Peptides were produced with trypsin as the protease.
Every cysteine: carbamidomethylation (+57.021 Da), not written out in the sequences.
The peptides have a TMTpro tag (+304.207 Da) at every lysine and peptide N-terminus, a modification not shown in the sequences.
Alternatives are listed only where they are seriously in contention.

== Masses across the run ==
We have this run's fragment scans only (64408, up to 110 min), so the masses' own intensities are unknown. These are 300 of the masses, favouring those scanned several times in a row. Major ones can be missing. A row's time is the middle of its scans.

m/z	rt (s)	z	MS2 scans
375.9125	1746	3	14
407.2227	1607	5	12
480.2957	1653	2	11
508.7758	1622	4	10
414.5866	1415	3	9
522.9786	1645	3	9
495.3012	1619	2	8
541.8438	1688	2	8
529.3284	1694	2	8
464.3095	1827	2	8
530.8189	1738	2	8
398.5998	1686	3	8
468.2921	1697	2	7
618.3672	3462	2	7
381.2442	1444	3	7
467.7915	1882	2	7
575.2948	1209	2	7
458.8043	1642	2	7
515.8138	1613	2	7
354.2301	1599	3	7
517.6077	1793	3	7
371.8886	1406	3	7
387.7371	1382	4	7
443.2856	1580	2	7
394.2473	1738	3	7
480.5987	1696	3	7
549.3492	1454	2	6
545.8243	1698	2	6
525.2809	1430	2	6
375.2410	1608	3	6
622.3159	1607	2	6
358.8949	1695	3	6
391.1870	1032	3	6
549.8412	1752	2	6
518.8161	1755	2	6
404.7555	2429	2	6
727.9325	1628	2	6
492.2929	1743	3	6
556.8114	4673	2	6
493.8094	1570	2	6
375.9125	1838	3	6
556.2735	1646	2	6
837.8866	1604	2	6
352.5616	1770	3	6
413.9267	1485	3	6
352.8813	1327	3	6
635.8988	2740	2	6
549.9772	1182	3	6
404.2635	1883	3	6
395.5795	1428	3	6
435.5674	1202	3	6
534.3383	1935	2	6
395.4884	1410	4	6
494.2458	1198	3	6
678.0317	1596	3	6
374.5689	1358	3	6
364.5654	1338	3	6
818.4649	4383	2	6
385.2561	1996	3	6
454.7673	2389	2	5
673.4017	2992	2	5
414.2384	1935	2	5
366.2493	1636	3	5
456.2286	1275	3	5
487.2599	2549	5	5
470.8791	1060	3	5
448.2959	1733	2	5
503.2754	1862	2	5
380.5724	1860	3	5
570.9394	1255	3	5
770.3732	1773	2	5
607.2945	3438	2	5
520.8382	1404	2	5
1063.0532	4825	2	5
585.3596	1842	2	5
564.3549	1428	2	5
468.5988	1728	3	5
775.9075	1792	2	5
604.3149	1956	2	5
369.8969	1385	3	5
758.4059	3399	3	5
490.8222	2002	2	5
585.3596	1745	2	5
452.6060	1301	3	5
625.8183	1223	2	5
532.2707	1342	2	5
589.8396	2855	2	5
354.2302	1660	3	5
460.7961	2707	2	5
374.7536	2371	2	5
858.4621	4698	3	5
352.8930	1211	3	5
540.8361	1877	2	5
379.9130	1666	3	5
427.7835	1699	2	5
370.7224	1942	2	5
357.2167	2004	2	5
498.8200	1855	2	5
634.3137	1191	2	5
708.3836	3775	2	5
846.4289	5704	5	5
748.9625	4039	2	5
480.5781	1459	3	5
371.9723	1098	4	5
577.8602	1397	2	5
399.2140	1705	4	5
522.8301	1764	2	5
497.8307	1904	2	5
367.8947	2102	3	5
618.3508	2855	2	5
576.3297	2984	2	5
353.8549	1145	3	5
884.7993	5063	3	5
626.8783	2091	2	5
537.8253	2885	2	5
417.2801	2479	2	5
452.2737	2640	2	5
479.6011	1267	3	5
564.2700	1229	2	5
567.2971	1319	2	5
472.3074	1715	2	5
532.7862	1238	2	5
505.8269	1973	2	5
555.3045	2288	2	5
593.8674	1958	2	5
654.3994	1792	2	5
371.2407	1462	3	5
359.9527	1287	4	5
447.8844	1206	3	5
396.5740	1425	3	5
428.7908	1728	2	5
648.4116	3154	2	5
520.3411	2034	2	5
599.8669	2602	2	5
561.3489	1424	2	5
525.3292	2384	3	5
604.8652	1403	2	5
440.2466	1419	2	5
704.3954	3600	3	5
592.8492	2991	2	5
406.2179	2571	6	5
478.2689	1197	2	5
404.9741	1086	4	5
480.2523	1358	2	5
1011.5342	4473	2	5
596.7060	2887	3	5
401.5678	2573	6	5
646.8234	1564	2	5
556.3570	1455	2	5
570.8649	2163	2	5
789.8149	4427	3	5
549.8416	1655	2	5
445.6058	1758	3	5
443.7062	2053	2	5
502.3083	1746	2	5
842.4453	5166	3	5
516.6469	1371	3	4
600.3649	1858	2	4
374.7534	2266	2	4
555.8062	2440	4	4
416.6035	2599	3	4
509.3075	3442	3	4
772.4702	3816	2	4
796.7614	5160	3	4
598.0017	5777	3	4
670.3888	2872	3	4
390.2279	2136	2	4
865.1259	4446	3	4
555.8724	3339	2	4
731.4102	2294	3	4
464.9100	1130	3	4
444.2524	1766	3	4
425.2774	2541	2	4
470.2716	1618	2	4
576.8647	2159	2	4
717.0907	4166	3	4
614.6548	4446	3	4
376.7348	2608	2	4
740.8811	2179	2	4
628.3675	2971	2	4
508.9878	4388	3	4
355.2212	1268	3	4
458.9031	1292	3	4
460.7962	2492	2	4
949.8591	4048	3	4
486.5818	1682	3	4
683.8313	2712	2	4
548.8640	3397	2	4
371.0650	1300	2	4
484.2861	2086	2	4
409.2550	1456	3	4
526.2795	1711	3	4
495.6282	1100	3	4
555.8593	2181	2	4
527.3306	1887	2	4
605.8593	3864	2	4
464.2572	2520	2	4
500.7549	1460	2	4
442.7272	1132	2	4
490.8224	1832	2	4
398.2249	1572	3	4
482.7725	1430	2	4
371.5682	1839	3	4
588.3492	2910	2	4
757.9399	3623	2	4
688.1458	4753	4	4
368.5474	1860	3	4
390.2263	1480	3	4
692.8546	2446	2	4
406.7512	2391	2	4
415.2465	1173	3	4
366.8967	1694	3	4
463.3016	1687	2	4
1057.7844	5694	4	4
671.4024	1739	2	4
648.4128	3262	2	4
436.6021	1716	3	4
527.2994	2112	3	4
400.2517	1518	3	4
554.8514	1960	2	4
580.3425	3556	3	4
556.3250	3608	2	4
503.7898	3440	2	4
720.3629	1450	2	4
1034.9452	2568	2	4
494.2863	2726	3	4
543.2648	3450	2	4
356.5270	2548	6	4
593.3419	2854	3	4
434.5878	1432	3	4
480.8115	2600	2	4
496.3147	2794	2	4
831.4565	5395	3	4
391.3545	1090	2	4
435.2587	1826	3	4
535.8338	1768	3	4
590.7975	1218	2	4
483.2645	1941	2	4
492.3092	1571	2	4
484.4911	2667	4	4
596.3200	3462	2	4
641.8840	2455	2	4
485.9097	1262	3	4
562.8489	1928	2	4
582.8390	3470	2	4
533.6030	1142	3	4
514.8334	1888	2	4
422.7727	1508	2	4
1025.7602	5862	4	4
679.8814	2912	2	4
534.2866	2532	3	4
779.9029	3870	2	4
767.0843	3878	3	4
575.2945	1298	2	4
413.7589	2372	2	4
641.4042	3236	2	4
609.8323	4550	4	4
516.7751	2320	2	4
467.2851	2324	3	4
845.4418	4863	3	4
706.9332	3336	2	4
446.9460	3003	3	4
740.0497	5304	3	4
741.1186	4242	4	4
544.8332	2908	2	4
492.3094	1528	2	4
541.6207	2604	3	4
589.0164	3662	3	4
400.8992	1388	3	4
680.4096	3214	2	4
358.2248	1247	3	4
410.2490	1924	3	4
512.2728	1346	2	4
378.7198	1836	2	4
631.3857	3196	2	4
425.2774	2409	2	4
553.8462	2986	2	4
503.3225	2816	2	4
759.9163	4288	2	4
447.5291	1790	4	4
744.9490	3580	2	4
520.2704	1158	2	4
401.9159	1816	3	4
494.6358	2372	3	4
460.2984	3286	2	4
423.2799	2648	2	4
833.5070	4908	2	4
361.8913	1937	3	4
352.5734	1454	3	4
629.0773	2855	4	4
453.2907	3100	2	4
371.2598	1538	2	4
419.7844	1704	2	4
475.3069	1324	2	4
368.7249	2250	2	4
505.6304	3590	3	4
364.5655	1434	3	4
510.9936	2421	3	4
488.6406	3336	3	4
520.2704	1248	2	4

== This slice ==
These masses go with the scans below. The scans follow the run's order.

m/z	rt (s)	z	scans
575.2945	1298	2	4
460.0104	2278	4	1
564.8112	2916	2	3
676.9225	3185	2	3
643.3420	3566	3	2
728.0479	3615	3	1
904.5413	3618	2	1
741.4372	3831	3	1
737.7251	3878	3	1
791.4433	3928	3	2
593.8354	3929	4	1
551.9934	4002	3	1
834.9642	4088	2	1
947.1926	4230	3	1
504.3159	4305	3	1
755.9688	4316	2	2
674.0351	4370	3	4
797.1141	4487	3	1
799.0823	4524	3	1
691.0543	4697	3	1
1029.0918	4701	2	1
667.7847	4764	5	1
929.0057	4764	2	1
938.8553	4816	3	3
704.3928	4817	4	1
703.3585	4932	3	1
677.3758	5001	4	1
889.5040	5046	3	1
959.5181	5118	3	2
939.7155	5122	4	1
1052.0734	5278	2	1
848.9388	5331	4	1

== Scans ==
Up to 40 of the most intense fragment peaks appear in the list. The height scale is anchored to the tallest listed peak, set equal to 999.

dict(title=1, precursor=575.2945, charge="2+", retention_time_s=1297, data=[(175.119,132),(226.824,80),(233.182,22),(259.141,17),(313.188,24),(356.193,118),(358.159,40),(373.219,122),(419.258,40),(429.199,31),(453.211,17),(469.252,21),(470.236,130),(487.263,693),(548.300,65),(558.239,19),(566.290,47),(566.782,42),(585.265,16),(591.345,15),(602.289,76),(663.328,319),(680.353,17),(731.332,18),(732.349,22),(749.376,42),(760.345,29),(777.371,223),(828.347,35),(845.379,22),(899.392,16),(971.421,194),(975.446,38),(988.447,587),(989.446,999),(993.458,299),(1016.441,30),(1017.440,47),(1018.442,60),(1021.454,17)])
Call: NEDNPTR - 99%
Fragment ions:
y1: 175.119
y2-NH3: 259.141
y3-NH3: 356.193
y3: 373.219
b1: 419.258
y4-H2O: 469.252
y4-NH3: 470.236
y4: 487.263
b2: 548.300
prec-H2O++: 566.290
prec-NH3++: 566.782
y5-NH3: 585.265
y5: 602.289
b3: 663.328
y6: 731.332
a4: 749.376
b4-NH3: 760.345
b4: 777.371

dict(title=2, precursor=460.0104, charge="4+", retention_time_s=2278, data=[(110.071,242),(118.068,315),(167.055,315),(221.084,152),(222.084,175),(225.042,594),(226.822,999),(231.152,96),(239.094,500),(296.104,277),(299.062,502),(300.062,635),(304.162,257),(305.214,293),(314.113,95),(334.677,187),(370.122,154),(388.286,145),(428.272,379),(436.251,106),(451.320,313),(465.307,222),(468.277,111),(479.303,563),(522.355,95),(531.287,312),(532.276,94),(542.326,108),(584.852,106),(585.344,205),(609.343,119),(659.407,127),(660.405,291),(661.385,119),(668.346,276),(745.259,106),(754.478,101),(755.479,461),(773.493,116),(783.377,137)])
Call: YGKPN(deam)HLNER - 98%
Fragment ions:
Imm-H: 110.071
y2: 304.162
whole tag: 305.214
y5++: 334.677
b6+++: 436.251
b1: 468.277
b3++: 479.303
y4: 531.287
b5++: 585.344
y5: 668.346
y6: 783.377

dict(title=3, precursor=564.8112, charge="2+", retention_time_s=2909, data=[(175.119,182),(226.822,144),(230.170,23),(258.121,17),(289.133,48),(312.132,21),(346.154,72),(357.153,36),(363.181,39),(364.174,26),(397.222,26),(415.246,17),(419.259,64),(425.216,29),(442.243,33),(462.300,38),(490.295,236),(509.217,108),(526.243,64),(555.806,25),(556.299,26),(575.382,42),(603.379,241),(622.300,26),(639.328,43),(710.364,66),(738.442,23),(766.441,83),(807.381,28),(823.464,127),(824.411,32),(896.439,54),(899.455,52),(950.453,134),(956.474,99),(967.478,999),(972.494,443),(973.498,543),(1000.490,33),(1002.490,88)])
Call: NAIYGMR - 99%
Fragment ions:
y1: 175.119
y2-NH3: 289.133
y3-NH3: 346.154
y3: 363.181
b1: 419.259
a2: 462.300
b2: 490.295
y4-NH3: 509.217
y4: 526.243
prec-H2O++: 555.806
prec-NH3++: 556.299
a3: 575.382
b3: 603.379
y5-NH3: 622.300
y5: 639.328
y6: 710.364
a4: 738.442
b4: 766.441
b5: 823.464

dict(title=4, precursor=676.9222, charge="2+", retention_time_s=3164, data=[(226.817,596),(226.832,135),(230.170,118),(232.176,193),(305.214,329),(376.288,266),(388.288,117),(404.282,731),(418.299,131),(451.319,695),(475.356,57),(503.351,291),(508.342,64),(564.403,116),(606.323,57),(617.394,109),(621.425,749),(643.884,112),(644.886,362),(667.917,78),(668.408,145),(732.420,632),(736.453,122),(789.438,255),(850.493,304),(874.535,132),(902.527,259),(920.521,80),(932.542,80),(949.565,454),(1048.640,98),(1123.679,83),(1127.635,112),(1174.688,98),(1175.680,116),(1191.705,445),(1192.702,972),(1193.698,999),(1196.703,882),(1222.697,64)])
Call: VVNDGIK - 99%
Fragment ions:
whole tag: 305.214
a1: 376.288
b1: 404.282
y1: 451.319
a2: 475.356
b2: 503.351
y2: 564.403
b3: 617.394
y3: 621.425
prec-H2O++: 667.917
prec-NH3++: 668.408
b4: 732.420
y4: 736.453
b5: 789.438
y5: 850.493
a6: 874.535
b6: 902.527
y6-NH3: 932.542
y6: 949.565

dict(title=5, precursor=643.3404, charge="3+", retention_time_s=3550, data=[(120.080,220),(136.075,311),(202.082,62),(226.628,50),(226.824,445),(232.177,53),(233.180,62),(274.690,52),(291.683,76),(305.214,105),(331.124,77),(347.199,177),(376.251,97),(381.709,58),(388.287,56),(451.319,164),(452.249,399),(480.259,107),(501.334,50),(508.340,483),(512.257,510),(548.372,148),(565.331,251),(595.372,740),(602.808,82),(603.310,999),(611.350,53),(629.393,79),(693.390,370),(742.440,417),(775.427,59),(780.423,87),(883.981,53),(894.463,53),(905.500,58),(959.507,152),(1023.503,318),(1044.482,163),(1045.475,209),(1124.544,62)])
Call: M(ox)LQSNEYFSGK - 99%
Fragment ions:
Imm-F: 120.080
Imm-Y: 136.075
internal-SN: 202.082
whole tag: 305.214
internal-SNE: 331.124
y1: 451.319
b1: 452.249
b2-CH4SO: 501.334
y2: 508.340
b2: 565.331
y3: 595.372
b3-CH4SO: 629.393
b3: 693.390
y4: 742.440
b4: 780.423
b5: 894.463
y5: 905.500
b6-CH4SO: 959.507
b6: 1023.503

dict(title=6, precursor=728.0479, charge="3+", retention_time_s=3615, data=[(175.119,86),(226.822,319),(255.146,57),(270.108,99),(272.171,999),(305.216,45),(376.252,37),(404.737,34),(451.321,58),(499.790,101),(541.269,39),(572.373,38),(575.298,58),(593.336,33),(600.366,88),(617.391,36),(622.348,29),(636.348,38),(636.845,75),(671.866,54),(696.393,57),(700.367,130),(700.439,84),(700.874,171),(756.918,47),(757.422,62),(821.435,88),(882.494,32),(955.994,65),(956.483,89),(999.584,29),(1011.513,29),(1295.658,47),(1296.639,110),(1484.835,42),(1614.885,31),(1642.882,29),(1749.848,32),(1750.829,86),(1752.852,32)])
Call: RAD(-h2o)QIQWSAGIEPGDPR - 85% / something else - 15%
Fragment ions:
y1: 175.119
y2-NH3: 255.146
internal-PGD: 270.108
y2: 272.171
whole tag: 305.216
b6++: 499.790
y5: 541.269
b8++: 636.348
b9++: 671.866
b10++: 700.367
b10++ isotope: 700.874
b11++: 756.918
b4: 757.422
b12++: 821.435
b15++: 955.994

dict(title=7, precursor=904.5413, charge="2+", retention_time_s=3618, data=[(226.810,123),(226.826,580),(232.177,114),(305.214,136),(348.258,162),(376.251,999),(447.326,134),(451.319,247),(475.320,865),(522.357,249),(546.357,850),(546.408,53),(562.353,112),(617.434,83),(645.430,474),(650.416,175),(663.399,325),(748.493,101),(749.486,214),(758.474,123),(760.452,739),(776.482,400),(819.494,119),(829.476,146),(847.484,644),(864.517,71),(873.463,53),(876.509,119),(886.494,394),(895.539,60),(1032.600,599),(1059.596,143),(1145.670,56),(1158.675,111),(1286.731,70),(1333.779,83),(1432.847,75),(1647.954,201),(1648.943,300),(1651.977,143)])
Call: AVSTLPADVQAK - 99%
Fragment ions:
whole tag: 305.214
a1: 348.258
b1: 376.251
a2: 447.326
y1: 451.319
b2: 475.320
y2: 522.357
b3: 562.353
y3: 650.416
b4: 663.399
a5: 748.493
y4: 749.486
b5-H2O: 758.474
b5: 776.482
y5-NH3: 847.484
y5: 864.517
prec-H2O++: 895.539
y7: 1032.600
b8: 1059.596
y8: 1145.670
b9: 1158.675
b10: 1286.731
y10: 1333.779
y11: 1432.847

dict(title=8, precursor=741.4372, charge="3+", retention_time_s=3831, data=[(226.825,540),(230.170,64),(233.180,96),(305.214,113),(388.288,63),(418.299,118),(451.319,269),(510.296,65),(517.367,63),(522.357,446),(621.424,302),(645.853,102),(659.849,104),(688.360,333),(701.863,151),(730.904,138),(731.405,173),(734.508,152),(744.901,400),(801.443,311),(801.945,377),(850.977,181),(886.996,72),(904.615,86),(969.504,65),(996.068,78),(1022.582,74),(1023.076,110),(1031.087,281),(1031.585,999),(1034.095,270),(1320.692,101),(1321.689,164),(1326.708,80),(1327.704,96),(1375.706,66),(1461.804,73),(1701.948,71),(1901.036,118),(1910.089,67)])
Call: LVSREEGNEGILVAK - 99%
Fragment ions:
whole tag: 305.214
b1: 418.299
y1: 451.319
b2: 517.367
y2: 522.357
y3: 621.424
b9++: 659.849
b10++: 688.360
y4: 734.508
b11++: 744.901
b12++: 801.443
b12++ isotope: 801.945
b13++: 850.977
y6: 904.615
b10: 1375.706

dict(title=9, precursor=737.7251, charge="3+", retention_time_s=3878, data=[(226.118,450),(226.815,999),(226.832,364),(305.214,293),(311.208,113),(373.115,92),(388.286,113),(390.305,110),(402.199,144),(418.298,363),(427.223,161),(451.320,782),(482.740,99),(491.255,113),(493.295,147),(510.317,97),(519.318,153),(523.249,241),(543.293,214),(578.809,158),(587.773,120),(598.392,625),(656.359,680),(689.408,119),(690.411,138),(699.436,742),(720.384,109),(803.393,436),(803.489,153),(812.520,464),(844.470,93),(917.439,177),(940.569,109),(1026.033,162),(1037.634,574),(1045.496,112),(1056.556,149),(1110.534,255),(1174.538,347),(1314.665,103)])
Call: STYM(ox)NQEPGALTFK - 99%
Fragment ions:
internal-PGA: 226.118
whole tag: 305.214
y1: 451.320
b2: 493.295
y7-H2O++: 510.317
y7++: 519.318
y2: 598.392
b3: 656.359
y3: 699.436
b4: 803.393
y4: 812.520
b5: 917.439
y7: 1037.634
b6: 1045.496
b7-CH4SO: 1110.534
b7: 1174.538

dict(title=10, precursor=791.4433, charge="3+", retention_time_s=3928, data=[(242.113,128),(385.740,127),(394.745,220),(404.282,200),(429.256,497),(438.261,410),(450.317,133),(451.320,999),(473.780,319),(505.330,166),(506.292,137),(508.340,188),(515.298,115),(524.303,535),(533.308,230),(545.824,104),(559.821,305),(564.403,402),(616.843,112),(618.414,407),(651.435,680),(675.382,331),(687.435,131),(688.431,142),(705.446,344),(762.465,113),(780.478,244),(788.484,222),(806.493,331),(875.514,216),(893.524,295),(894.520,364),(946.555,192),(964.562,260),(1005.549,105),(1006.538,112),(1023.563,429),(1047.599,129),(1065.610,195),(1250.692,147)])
Call: VTLSTSATANVENESLK - 99%
Fragment ions:
b1: 404.282
y1: 451.320
b2: 505.330
y2: 564.403
b3: 618.414
y3: 651.435
b4-H2O: 687.435
b4: 705.446
y4-H2O: 762.465
y4: 780.478
b5-H2O: 788.484
b5: 806.493
b6-H2O: 875.514
b6: 893.524
y5: 894.520
b7-H2O: 946.555
b7: 964.562
y6-H2O: 1005.549
y6-NH3: 1006.538
y6: 1023.563
b8-H2O: 1047.599
b8: 1065.610
b10: 1250.692

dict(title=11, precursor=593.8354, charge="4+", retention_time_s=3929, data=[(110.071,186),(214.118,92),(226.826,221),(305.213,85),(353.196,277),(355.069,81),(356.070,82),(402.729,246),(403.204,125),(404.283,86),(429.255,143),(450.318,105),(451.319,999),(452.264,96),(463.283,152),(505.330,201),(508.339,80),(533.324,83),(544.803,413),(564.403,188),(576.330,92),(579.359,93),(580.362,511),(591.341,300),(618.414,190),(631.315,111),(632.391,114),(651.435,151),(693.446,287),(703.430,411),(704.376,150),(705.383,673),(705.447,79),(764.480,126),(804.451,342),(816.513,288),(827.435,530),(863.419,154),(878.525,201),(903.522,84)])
Same neutral mass as scan 10, in a different charge state and at about the same time. Recurring here: that scan's b1, b2, b3, b4, y1, y2 and y3.
Call: VTLSTSATANVENESLK - 90%
Fragment ions:
whole tag: 305.213
b1: 404.283
y1: 451.319
b2: 505.330
y2: 564.403
b3: 618.414
y3: 651.435
b4: 705.447
Likely also present: SAQNVVNALEK (3+), giving b2 463.283, y2 580.362, b3 591.341, y3 693.446, b4 705.383, y4 764.480, b5 804.451, y5 878.525, b6 903.522

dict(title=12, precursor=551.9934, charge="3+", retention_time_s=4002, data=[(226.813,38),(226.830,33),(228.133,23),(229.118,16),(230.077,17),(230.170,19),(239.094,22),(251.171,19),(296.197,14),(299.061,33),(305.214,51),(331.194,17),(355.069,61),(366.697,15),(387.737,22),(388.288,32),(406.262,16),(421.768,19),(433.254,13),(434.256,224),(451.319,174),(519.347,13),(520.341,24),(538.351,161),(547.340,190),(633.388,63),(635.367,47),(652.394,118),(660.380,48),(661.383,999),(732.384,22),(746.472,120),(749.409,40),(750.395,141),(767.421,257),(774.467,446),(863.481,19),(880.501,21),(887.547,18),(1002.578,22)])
Call: ELNLIDNSK - 99%
Fragment ions:
internal-LN: 228.133
internal-ID: 229.118
internal-DN: 230.077
whole tag: 305.214
a1: 406.262
b1: 434.256
y1: 451.319
a2: 519.347
y2-H2O: 520.341
y2: 538.351
b2: 547.340
a3: 633.388
y3-NH3: 635.367
y3: 652.394
b3: 661.383
a4: 746.472
y4-H2O: 749.409
y4-NH3: 750.395
y4: 767.421
b4: 774.467
y5-NH3: 863.481
y5: 880.501
b5: 887.547
b6: 1002.578

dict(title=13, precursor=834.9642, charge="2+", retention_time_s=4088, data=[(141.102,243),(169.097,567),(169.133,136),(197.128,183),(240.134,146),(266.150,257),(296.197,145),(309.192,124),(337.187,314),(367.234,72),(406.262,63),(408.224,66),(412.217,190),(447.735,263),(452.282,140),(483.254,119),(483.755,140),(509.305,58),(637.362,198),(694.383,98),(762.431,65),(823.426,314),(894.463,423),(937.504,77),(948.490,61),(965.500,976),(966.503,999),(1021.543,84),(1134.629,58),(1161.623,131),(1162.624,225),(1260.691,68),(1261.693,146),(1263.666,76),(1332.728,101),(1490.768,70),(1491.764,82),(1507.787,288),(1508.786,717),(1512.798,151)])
Call: TLENLASQGYIR - 90%
Fragment ions:
b1: 406.262
b4: 762.431
y9: 1021.543
y11: 1263.666

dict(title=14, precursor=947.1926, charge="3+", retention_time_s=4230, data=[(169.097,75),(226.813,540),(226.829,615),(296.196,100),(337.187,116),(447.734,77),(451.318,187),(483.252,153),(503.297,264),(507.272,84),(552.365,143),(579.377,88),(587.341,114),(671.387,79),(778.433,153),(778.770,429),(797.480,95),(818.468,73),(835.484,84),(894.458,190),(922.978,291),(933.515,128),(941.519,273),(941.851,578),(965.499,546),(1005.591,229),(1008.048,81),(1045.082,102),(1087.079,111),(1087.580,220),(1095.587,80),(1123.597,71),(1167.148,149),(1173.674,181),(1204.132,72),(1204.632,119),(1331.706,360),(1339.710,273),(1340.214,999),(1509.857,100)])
Call: SDLMPIREERPTDVVFAGAK - 90%
Fragment ions:
y1: 451.318
b2: 507.272
y3: 579.377
y18+++: 778.433
y5: 797.480
b13++: 922.978
prec-NH3+++: 941.519
prec-NH3+++ isotope: 941.851
y16++: 1045.082
b16++: 1095.587
y18++: 1167.148
Likely also present: FGQGEAAPVVAPAPAPAPEVQTK (3+), giving y2 552.365, b6 894.458, b7 965.499, y6 1005.591, y8 1173.674, y12 1509.857

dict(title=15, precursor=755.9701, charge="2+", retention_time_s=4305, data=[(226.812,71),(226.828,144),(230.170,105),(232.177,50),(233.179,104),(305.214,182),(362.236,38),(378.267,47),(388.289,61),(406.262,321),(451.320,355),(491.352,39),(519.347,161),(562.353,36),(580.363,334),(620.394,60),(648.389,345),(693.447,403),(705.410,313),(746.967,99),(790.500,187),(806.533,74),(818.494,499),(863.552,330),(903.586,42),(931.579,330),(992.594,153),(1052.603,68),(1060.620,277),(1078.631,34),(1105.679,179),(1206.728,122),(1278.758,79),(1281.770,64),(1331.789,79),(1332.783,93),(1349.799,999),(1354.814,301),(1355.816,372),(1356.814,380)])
Call: TLEGIIEK - 99%
Fragment ions:
whole tag: 305.214
a1: 378.267
b1: 406.262
y1: 451.320
a2: 491.352
b2: 519.347
y2-H2O: 562.353
y2: 580.363
a3: 620.394
b3: 648.389
y3: 693.447
b4: 705.410
prec-H2O++: 746.967
a5: 790.500
y4: 806.533
b5: 818.494
y5: 863.552
a6: 903.586
b6: 931.579
y6: 992.594
b7: 1060.620
y7: 1105.679

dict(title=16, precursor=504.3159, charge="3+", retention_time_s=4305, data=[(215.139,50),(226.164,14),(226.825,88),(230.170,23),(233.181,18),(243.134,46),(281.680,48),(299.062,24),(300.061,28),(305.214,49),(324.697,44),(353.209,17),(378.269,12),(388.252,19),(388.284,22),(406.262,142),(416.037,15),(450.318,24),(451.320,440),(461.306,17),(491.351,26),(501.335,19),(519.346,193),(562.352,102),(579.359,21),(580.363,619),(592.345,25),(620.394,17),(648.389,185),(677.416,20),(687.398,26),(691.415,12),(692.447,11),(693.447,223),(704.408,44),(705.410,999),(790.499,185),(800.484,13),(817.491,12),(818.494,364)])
Same neutral mass as scan 15, at another charge and at about the same time. Shared peaks include scan 15's b1, b2, b3, b4, b5, y1, y2 and y3.
Call: TLEGIIEK - 99%
Fragment ions:
internal-LE-CO: 215.139
y1++: 226.164
internal-LE: 243.134
y2-H2O++: 281.680
whole tag: 305.214
a1: 378.269
b1: 406.262
y1: 451.320
a2: 491.351
b2-H2O: 501.335
b2: 519.346
y2-H2O: 562.352
y2: 580.363
a3: 620.394
b3: 648.389
a4: 677.416
b4-H2O: 687.398
y3: 693.447
b4: 705.410
a5: 790.499
b5-H2O: 800.484
b5: 818.494

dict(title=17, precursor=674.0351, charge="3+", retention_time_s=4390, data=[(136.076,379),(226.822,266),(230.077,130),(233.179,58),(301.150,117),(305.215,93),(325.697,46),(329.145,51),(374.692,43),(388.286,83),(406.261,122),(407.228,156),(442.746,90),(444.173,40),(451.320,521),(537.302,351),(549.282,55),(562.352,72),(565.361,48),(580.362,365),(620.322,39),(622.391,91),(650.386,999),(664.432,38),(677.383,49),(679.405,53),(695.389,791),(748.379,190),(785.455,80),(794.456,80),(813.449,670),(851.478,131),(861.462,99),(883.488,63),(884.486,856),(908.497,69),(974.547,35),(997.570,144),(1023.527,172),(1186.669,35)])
Call: EDAQLLYGFNNK - 95%
Fragment ions:
Imm-Y: 136.076
whole tag: 305.215
a1: 406.261
y1: 451.320
b2: 549.282
y2: 565.361
b3: 620.322
y3: 679.405
b4: 748.379
b5: 861.462
y5: 883.488
b6: 974.547
Likely also present: TMLYAINGGVDEK (3+), giving b2 537.302, y2 580.362, b3 650.386, y3 695.389, y4 794.456, b4 813.449, y5 851.478, b5 884.486, y6 908.497, b6 997.570

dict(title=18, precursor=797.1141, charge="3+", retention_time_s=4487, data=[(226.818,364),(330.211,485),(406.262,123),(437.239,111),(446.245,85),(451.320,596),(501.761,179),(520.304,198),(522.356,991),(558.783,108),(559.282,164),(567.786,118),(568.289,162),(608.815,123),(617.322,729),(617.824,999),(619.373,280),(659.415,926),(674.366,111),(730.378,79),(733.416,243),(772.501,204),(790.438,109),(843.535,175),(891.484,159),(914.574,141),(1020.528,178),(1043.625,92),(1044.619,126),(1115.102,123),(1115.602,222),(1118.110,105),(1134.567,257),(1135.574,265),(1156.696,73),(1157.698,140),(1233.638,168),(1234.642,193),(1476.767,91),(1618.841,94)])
Call: TNVNGTENVLEAAIHAK - 99%
Fragment ions:
y3++: 330.211
b1: 406.262
y1: 451.320
b2: 520.304
y2: 522.356
b3: 619.373
y3: 659.415
b4: 733.416
y4: 772.501
b5: 790.438
y5: 843.535
b6: 891.484
y6: 914.574
b7: 1020.528
y7: 1043.625
b8: 1134.567
b8 isotope: 1135.574
y8: 1156.696
b9: 1233.638
b9 isotope: 1234.642

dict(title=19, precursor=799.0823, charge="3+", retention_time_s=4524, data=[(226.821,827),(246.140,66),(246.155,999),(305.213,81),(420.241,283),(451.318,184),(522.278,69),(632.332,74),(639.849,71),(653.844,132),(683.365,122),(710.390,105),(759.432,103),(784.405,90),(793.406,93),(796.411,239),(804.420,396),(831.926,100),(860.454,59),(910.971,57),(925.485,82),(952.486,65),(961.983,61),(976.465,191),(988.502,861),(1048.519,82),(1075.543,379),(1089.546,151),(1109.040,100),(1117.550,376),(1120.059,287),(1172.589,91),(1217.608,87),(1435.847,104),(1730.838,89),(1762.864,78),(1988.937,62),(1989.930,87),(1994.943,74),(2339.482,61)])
Call: N(deam)GRPFMGLQLGDATGTIDAR - 99%
Fragment ions:
y2: 246.155
whole tag: 305.213
b1: 420.241
y6: 632.332
b9++: 653.844
b10++: 710.390
prec-NH3+++: 793.406
b12++: 796.411
y8: 804.420
b13++: 831.926
b5-NH3: 860.454
b15++: 910.971
b16-H2O++: 952.486
y10: 976.465
y19++: 988.502
b7-NH3: 1048.519
b18++: 1075.543
y11: 1089.546
y12: 1217.608
y17: 1762.864

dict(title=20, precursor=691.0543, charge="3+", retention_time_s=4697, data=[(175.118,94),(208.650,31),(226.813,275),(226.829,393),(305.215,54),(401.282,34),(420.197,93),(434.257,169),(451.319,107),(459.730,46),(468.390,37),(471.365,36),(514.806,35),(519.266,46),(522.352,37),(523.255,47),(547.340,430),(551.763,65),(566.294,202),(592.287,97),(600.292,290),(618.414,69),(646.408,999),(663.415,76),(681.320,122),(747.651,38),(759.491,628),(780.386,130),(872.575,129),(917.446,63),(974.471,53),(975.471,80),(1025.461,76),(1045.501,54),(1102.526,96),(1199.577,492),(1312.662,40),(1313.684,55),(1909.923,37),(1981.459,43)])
Call: ELVIIPGAGHVDLYDR - 99%
Fragment ions:
y1: 175.118
whole tag: 305.215
internal-PGAGH: 420.197
b1: 434.257
internal-PGAGHV: 519.266
y9++: 523.255
b2: 547.340
y10++: 551.763
y4: 566.294
y11++: 600.292
a3: 618.414
b3: 646.408
y5: 681.320
b4: 759.491
y6: 780.386
b5: 872.575
y7: 917.446
y8: 974.471
y9: 1045.501
y10: 1102.526
y11: 1199.577
y12: 1312.662

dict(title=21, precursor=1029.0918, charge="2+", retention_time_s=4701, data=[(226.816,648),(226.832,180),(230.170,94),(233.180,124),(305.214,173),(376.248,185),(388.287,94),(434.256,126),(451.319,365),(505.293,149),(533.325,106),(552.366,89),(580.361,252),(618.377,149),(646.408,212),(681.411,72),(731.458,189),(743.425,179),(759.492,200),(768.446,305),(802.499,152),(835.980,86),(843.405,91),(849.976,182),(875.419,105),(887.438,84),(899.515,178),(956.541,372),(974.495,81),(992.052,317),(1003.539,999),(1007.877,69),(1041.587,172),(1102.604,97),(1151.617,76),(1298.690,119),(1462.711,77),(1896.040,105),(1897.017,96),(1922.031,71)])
Call: EVLIFGGQEVETK - 99%
Fragment ions:
whole tag: 305.214
b1: 434.256
y1: 451.319
b2: 533.325
y2: 552.366
b3: 646.408
y3: 681.411
b4: 759.492
y8: 1151.617
y9: 1298.690

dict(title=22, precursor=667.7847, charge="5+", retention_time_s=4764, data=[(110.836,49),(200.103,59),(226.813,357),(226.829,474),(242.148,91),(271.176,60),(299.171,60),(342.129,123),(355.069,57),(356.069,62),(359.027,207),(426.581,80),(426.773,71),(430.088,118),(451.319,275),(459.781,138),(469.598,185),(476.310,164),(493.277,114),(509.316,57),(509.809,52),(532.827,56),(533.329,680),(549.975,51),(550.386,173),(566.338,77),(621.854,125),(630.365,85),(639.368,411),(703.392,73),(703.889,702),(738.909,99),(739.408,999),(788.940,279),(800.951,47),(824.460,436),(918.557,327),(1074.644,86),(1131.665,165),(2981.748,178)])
Call: no peptide assigned

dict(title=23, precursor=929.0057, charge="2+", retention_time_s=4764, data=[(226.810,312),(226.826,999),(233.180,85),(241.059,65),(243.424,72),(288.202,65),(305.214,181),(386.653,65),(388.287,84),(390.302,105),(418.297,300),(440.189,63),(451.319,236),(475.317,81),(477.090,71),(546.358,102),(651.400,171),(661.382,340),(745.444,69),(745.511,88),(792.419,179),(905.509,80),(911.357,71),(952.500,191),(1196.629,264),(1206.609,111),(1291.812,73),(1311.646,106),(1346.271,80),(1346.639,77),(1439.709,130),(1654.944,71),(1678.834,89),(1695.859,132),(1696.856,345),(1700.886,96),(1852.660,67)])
Call: IGAN(deam)MIWDAEK - 99%
Fragment ions:
whole tag: 305.214
a1: 390.302
b1: 418.297
y1: 451.319
b2: 475.317
b3: 546.358
y3: 651.400
b4: 661.382
b5: 792.419
b6: 905.509
y5: 952.500
y7: 1196.629
b8: 1206.609
y8: 1311.646
y10: 1439.709

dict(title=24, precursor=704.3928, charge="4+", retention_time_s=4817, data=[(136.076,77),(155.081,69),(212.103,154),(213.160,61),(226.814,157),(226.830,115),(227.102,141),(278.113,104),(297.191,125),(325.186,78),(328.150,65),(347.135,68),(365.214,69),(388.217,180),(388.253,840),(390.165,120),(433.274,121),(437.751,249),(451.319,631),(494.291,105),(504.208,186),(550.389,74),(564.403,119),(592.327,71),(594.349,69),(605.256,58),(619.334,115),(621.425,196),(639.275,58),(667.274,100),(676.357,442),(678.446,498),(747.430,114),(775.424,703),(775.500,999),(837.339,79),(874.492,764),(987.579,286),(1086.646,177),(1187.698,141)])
Call: QADGVVIVTPEYNYSVPGGLK - 99%
Fragment ions:
Imm-Y: 136.076
internal-PG: 155.081
internal-PGG: 212.103
internal-VI: 213.160
internal-PE: 227.102
internal-YN: 278.113
internal-PGGL: 325.186
internal-TPE: 328.150
y5++: 388.253
internal-PEY: 390.165
b1: 433.274
y1: 451.319
internal-PEYN: 504.208
y2: 564.403
b3: 619.334
y3: 621.425
internal-PEYNY: 667.274
b4: 676.357
y4: 678.446
a5: 747.430
b5: 775.424
y5: 775.500
b6: 874.492
b7: 987.579
b8: 1086.646
b9: 1187.698

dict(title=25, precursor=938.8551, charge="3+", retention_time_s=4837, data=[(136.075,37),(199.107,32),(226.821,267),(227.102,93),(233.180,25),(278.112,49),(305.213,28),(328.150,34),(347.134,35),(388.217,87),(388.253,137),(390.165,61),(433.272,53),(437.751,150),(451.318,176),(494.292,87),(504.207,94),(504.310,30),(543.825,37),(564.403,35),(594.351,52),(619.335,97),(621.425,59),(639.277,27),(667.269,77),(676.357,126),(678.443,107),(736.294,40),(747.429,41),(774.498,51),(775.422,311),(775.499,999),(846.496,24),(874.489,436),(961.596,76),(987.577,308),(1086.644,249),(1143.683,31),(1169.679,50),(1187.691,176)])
The same neutral mass as scan 24, at another charge and at about the same time. The peaks in common include scan 24's b8, b9, y1, y2, y3, y4, y5 and y5++.
Call: QADGVVIVTPEYNYSVPGGLK - 99%
Fragment ions:
Imm-Y: 136.075
internal-TP: 199.107
internal-PE: 227.102
internal-YN: 278.112
whole tag: 305.213
internal-TPE: 328.150
y5++: 388.253
internal-PEY: 390.165
b1: 433.272
y1: 451.318
internal-PEYN: 504.207
b2: 504.310
y2: 564.403
b3: 619.335
y3: 621.425
internal-PEYNY: 667.269
b4: 676.357
y4: 678.443
a5: 747.429
b5: 775.422
y5: 775.499
a6: 846.496
b6: 874.489
y7: 961.596
b7: 987.577
b8: 1086.644
b9-H2O: 1169.679
b9: 1187.691

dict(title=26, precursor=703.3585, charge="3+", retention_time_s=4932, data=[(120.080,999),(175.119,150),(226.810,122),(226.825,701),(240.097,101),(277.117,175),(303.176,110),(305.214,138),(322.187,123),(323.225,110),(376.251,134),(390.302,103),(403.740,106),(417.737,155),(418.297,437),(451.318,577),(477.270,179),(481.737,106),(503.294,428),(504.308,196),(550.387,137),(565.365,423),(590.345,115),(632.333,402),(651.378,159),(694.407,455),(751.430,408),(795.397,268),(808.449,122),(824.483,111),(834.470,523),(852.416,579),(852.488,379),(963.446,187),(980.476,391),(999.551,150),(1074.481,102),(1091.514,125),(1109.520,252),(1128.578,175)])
Call: LFEGTFEQGYESLQR - 99%
Fragment ions:
Imm-F: 120.080
y1: 175.119
internal-FE: 277.117
y2: 303.176
whole tag: 305.214
a1: 390.302
b1: 418.297
y8-H2O++: 481.737
y4: 503.294
b2: 565.365
y5: 632.333
b3: 694.407
b4: 751.430
y6: 795.397
a5: 824.483
b5-H2O: 834.470
y7: 852.416
b5: 852.488
y8-NH3: 963.446
y8: 980.476
b6: 999.551
y9-H2O: 1091.514
y9: 1109.520
b7: 1128.578

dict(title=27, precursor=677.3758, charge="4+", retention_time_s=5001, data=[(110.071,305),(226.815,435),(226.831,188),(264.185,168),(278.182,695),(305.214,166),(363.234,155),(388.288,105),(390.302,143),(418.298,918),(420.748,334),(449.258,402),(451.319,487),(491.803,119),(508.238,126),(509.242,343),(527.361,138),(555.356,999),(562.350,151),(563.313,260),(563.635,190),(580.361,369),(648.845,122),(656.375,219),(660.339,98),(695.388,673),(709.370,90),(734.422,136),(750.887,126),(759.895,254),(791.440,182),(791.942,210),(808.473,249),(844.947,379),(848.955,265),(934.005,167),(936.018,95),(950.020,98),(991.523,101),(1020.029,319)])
Call: not identified

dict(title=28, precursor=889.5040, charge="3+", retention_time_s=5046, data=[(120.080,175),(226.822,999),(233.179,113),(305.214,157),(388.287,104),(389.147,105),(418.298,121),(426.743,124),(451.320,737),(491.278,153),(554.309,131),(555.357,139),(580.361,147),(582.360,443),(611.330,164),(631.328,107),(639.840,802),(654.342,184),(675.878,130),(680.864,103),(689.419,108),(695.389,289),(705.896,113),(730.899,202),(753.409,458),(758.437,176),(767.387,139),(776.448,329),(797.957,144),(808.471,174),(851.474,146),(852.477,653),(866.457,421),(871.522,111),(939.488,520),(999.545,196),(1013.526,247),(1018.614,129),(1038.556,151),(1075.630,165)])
Call: LHIGD(-h2o)GLDNGVTIGPLIDEK - 45% / LHIGDGLD(-h2o)NGVTIGPLIDEK - 40% / something else - 15%
Fragment ions (best match):
whole tag: 305.214
b1: 418.298
y1: 451.320
b8++: 554.309
b2: 555.357
y2: 580.361
b9++: 611.330
b10-NH3++: 631.328
b10++: 639.840
b11-NH3++: 680.864
y3: 695.389
b12-H2O++: 730.899
y4: 808.471
y6: 1018.614
y7: 1075.630

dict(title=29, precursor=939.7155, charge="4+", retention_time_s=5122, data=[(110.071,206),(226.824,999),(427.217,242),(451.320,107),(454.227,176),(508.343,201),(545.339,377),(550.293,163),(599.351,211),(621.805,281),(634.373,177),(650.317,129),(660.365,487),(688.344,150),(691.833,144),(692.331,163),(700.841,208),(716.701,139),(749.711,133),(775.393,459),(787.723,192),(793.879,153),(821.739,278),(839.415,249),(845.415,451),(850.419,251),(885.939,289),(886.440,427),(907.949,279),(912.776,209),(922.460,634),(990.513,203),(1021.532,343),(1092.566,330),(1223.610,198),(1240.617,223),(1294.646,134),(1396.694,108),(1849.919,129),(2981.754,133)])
Call: SLEANNGHDGTWIAHPGLADTAMAVFN(deam)DILGSR - 99%
Fragment ions:
Imm-H: 110.071
internal-PGLAD: 454.227
y5: 545.339
b9++: 621.805
b3: 634.373
b10++: 650.317
y6: 660.365
b11-H2O++: 691.833
b11-NH3++: 692.331
b11++: 700.841
y7: 775.393
b20+++: 787.723
b12++: 793.879
y16-NH3++: 839.415
b13++: 850.419
b14++: 885.939
b14++ isotope: 886.440
y8: 922.460
b7: 990.513
y9: 1021.532
y10: 1092.566
y11: 1223.610
y12: 1294.646

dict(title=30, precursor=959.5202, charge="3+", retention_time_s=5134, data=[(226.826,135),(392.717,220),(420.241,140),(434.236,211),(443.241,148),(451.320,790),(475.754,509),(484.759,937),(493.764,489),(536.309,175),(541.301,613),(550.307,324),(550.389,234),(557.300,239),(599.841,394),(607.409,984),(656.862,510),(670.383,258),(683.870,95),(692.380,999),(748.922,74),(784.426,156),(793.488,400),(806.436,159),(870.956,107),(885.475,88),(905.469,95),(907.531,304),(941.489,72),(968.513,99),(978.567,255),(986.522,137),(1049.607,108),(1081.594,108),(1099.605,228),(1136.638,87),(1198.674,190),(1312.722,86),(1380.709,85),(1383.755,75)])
Call: DHINTTIVNAIDESAANWGVK - 99%
Fragment ions:
b4++: 392.717
b1: 420.241
b5-H2O++: 434.236
b5++: 443.241
y1: 451.320
b6-H2O++: 484.759
b6++: 493.764
b7-H2O++: 541.301
b7++: 550.307
y2: 550.389
b2: 557.300
b8++: 599.841
y3: 607.409
b9++: 656.862
b3: 670.383
b10-NH3++: 683.870
b10++: 692.380
b11++: 748.922
b4: 784.426
y4: 793.488
b12++: 806.436
b13++: 870.956
b5: 885.475
b14-H2O++: 905.469
y5: 907.531
b6-H2O: 968.513
y6: 978.567
b6: 986.522
y7: 1049.607
b7-H2O: 1081.594
b7: 1099.605
y8: 1136.638
b8: 1198.674
b9: 1312.722
y10: 1380.709
b10: 1383.755

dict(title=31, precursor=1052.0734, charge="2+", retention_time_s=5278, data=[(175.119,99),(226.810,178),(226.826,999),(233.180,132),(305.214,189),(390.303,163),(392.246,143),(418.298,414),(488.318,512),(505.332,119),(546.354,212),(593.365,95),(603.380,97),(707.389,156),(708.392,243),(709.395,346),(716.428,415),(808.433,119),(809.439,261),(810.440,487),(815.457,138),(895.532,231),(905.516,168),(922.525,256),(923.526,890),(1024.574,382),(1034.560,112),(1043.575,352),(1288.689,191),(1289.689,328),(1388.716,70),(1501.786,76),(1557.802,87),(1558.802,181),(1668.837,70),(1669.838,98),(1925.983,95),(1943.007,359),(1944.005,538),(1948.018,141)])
Call: LQGPDWAVTDLDLSLR - 90%
Fragment ions:
y1: 175.119
whole tag: 305.214
a1: 390.303
b1: 418.298
y4: 488.318
b2: 546.354
b3: 603.380
y6: 716.428
b5: 815.457
y11: 1288.689
y14: 1557.802

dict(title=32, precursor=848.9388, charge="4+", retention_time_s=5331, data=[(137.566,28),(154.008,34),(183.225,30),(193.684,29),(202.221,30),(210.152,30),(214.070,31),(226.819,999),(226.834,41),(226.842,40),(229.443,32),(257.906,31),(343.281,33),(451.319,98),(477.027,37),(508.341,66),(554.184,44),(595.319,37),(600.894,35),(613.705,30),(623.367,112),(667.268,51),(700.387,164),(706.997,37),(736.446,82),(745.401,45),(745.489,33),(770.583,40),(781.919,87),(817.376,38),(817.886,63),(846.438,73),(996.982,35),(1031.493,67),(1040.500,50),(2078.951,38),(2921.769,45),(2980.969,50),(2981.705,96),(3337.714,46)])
Call: VMRGEGAPSPIYEGEDSVIAYMLDGK - 90%
Fragment ions:
y1: 451.319
y2: 508.341
b9++: 595.319
y3: 623.367
b11++: 700.387
y4: 736.446
b12++: 781.919
b13++: 846.438
b16++: 996.982
b17-H2O++: 1031.493
b17++: 1040.500

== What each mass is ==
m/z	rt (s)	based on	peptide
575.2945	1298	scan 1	NEDNPTR
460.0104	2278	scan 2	YGKPN(deam)HLNER
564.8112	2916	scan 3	NAIYGMR
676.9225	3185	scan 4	VVNDGIK
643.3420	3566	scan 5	M(ox)LQSNEYFSGK
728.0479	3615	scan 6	RAD(-h2o)QIQWSAGIEPGDPR
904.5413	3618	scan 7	AVSTLPADVQAK
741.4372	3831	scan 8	LVSREEGNEGILVAK
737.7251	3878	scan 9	STYM(ox)NQEPGALTFK
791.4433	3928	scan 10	VTLSTSATANVENESLK
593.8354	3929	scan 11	VTLSTSATANVENESLK
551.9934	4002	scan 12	ELNLIDNSK
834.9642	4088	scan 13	TLENLASQGYIR
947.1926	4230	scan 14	SDLMPIREERPTDVVFAGAK
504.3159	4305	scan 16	TLEGIIEK
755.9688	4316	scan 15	TLEGIIEK
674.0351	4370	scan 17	EDAQLLYGFNNK
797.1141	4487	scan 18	TNVNGTENVLEAAIHAK
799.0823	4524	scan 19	N(deam)GRPFMGLQLGDATGTIDAR
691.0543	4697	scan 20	ELVIIPGAGHVDLYDR
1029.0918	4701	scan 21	EVLIFGGQEVETK
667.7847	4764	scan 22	not assigned
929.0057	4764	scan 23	IGAN(deam)MIWDAEK
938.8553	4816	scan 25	QADGVVIVTPEYNYSVPGGLK
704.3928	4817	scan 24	QADGVVIVTPEYNYSVPGGLK
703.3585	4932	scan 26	LFEGTFEQGYESLQR
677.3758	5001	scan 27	not assigned
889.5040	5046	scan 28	LHIGD(-h2o)GLDNGVTIGPLIDEK (site uncertain)
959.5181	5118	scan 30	DHINTTIVNAIDESAANWGVK
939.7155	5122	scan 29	SLEANNGHDGTWIAHPGLADTAMAVFN(deam)DILGSR
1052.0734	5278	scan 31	LQGPDWAVTDLDLSLR
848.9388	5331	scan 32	VMRGEGAPSPIYEGEDSVIAYMLDGK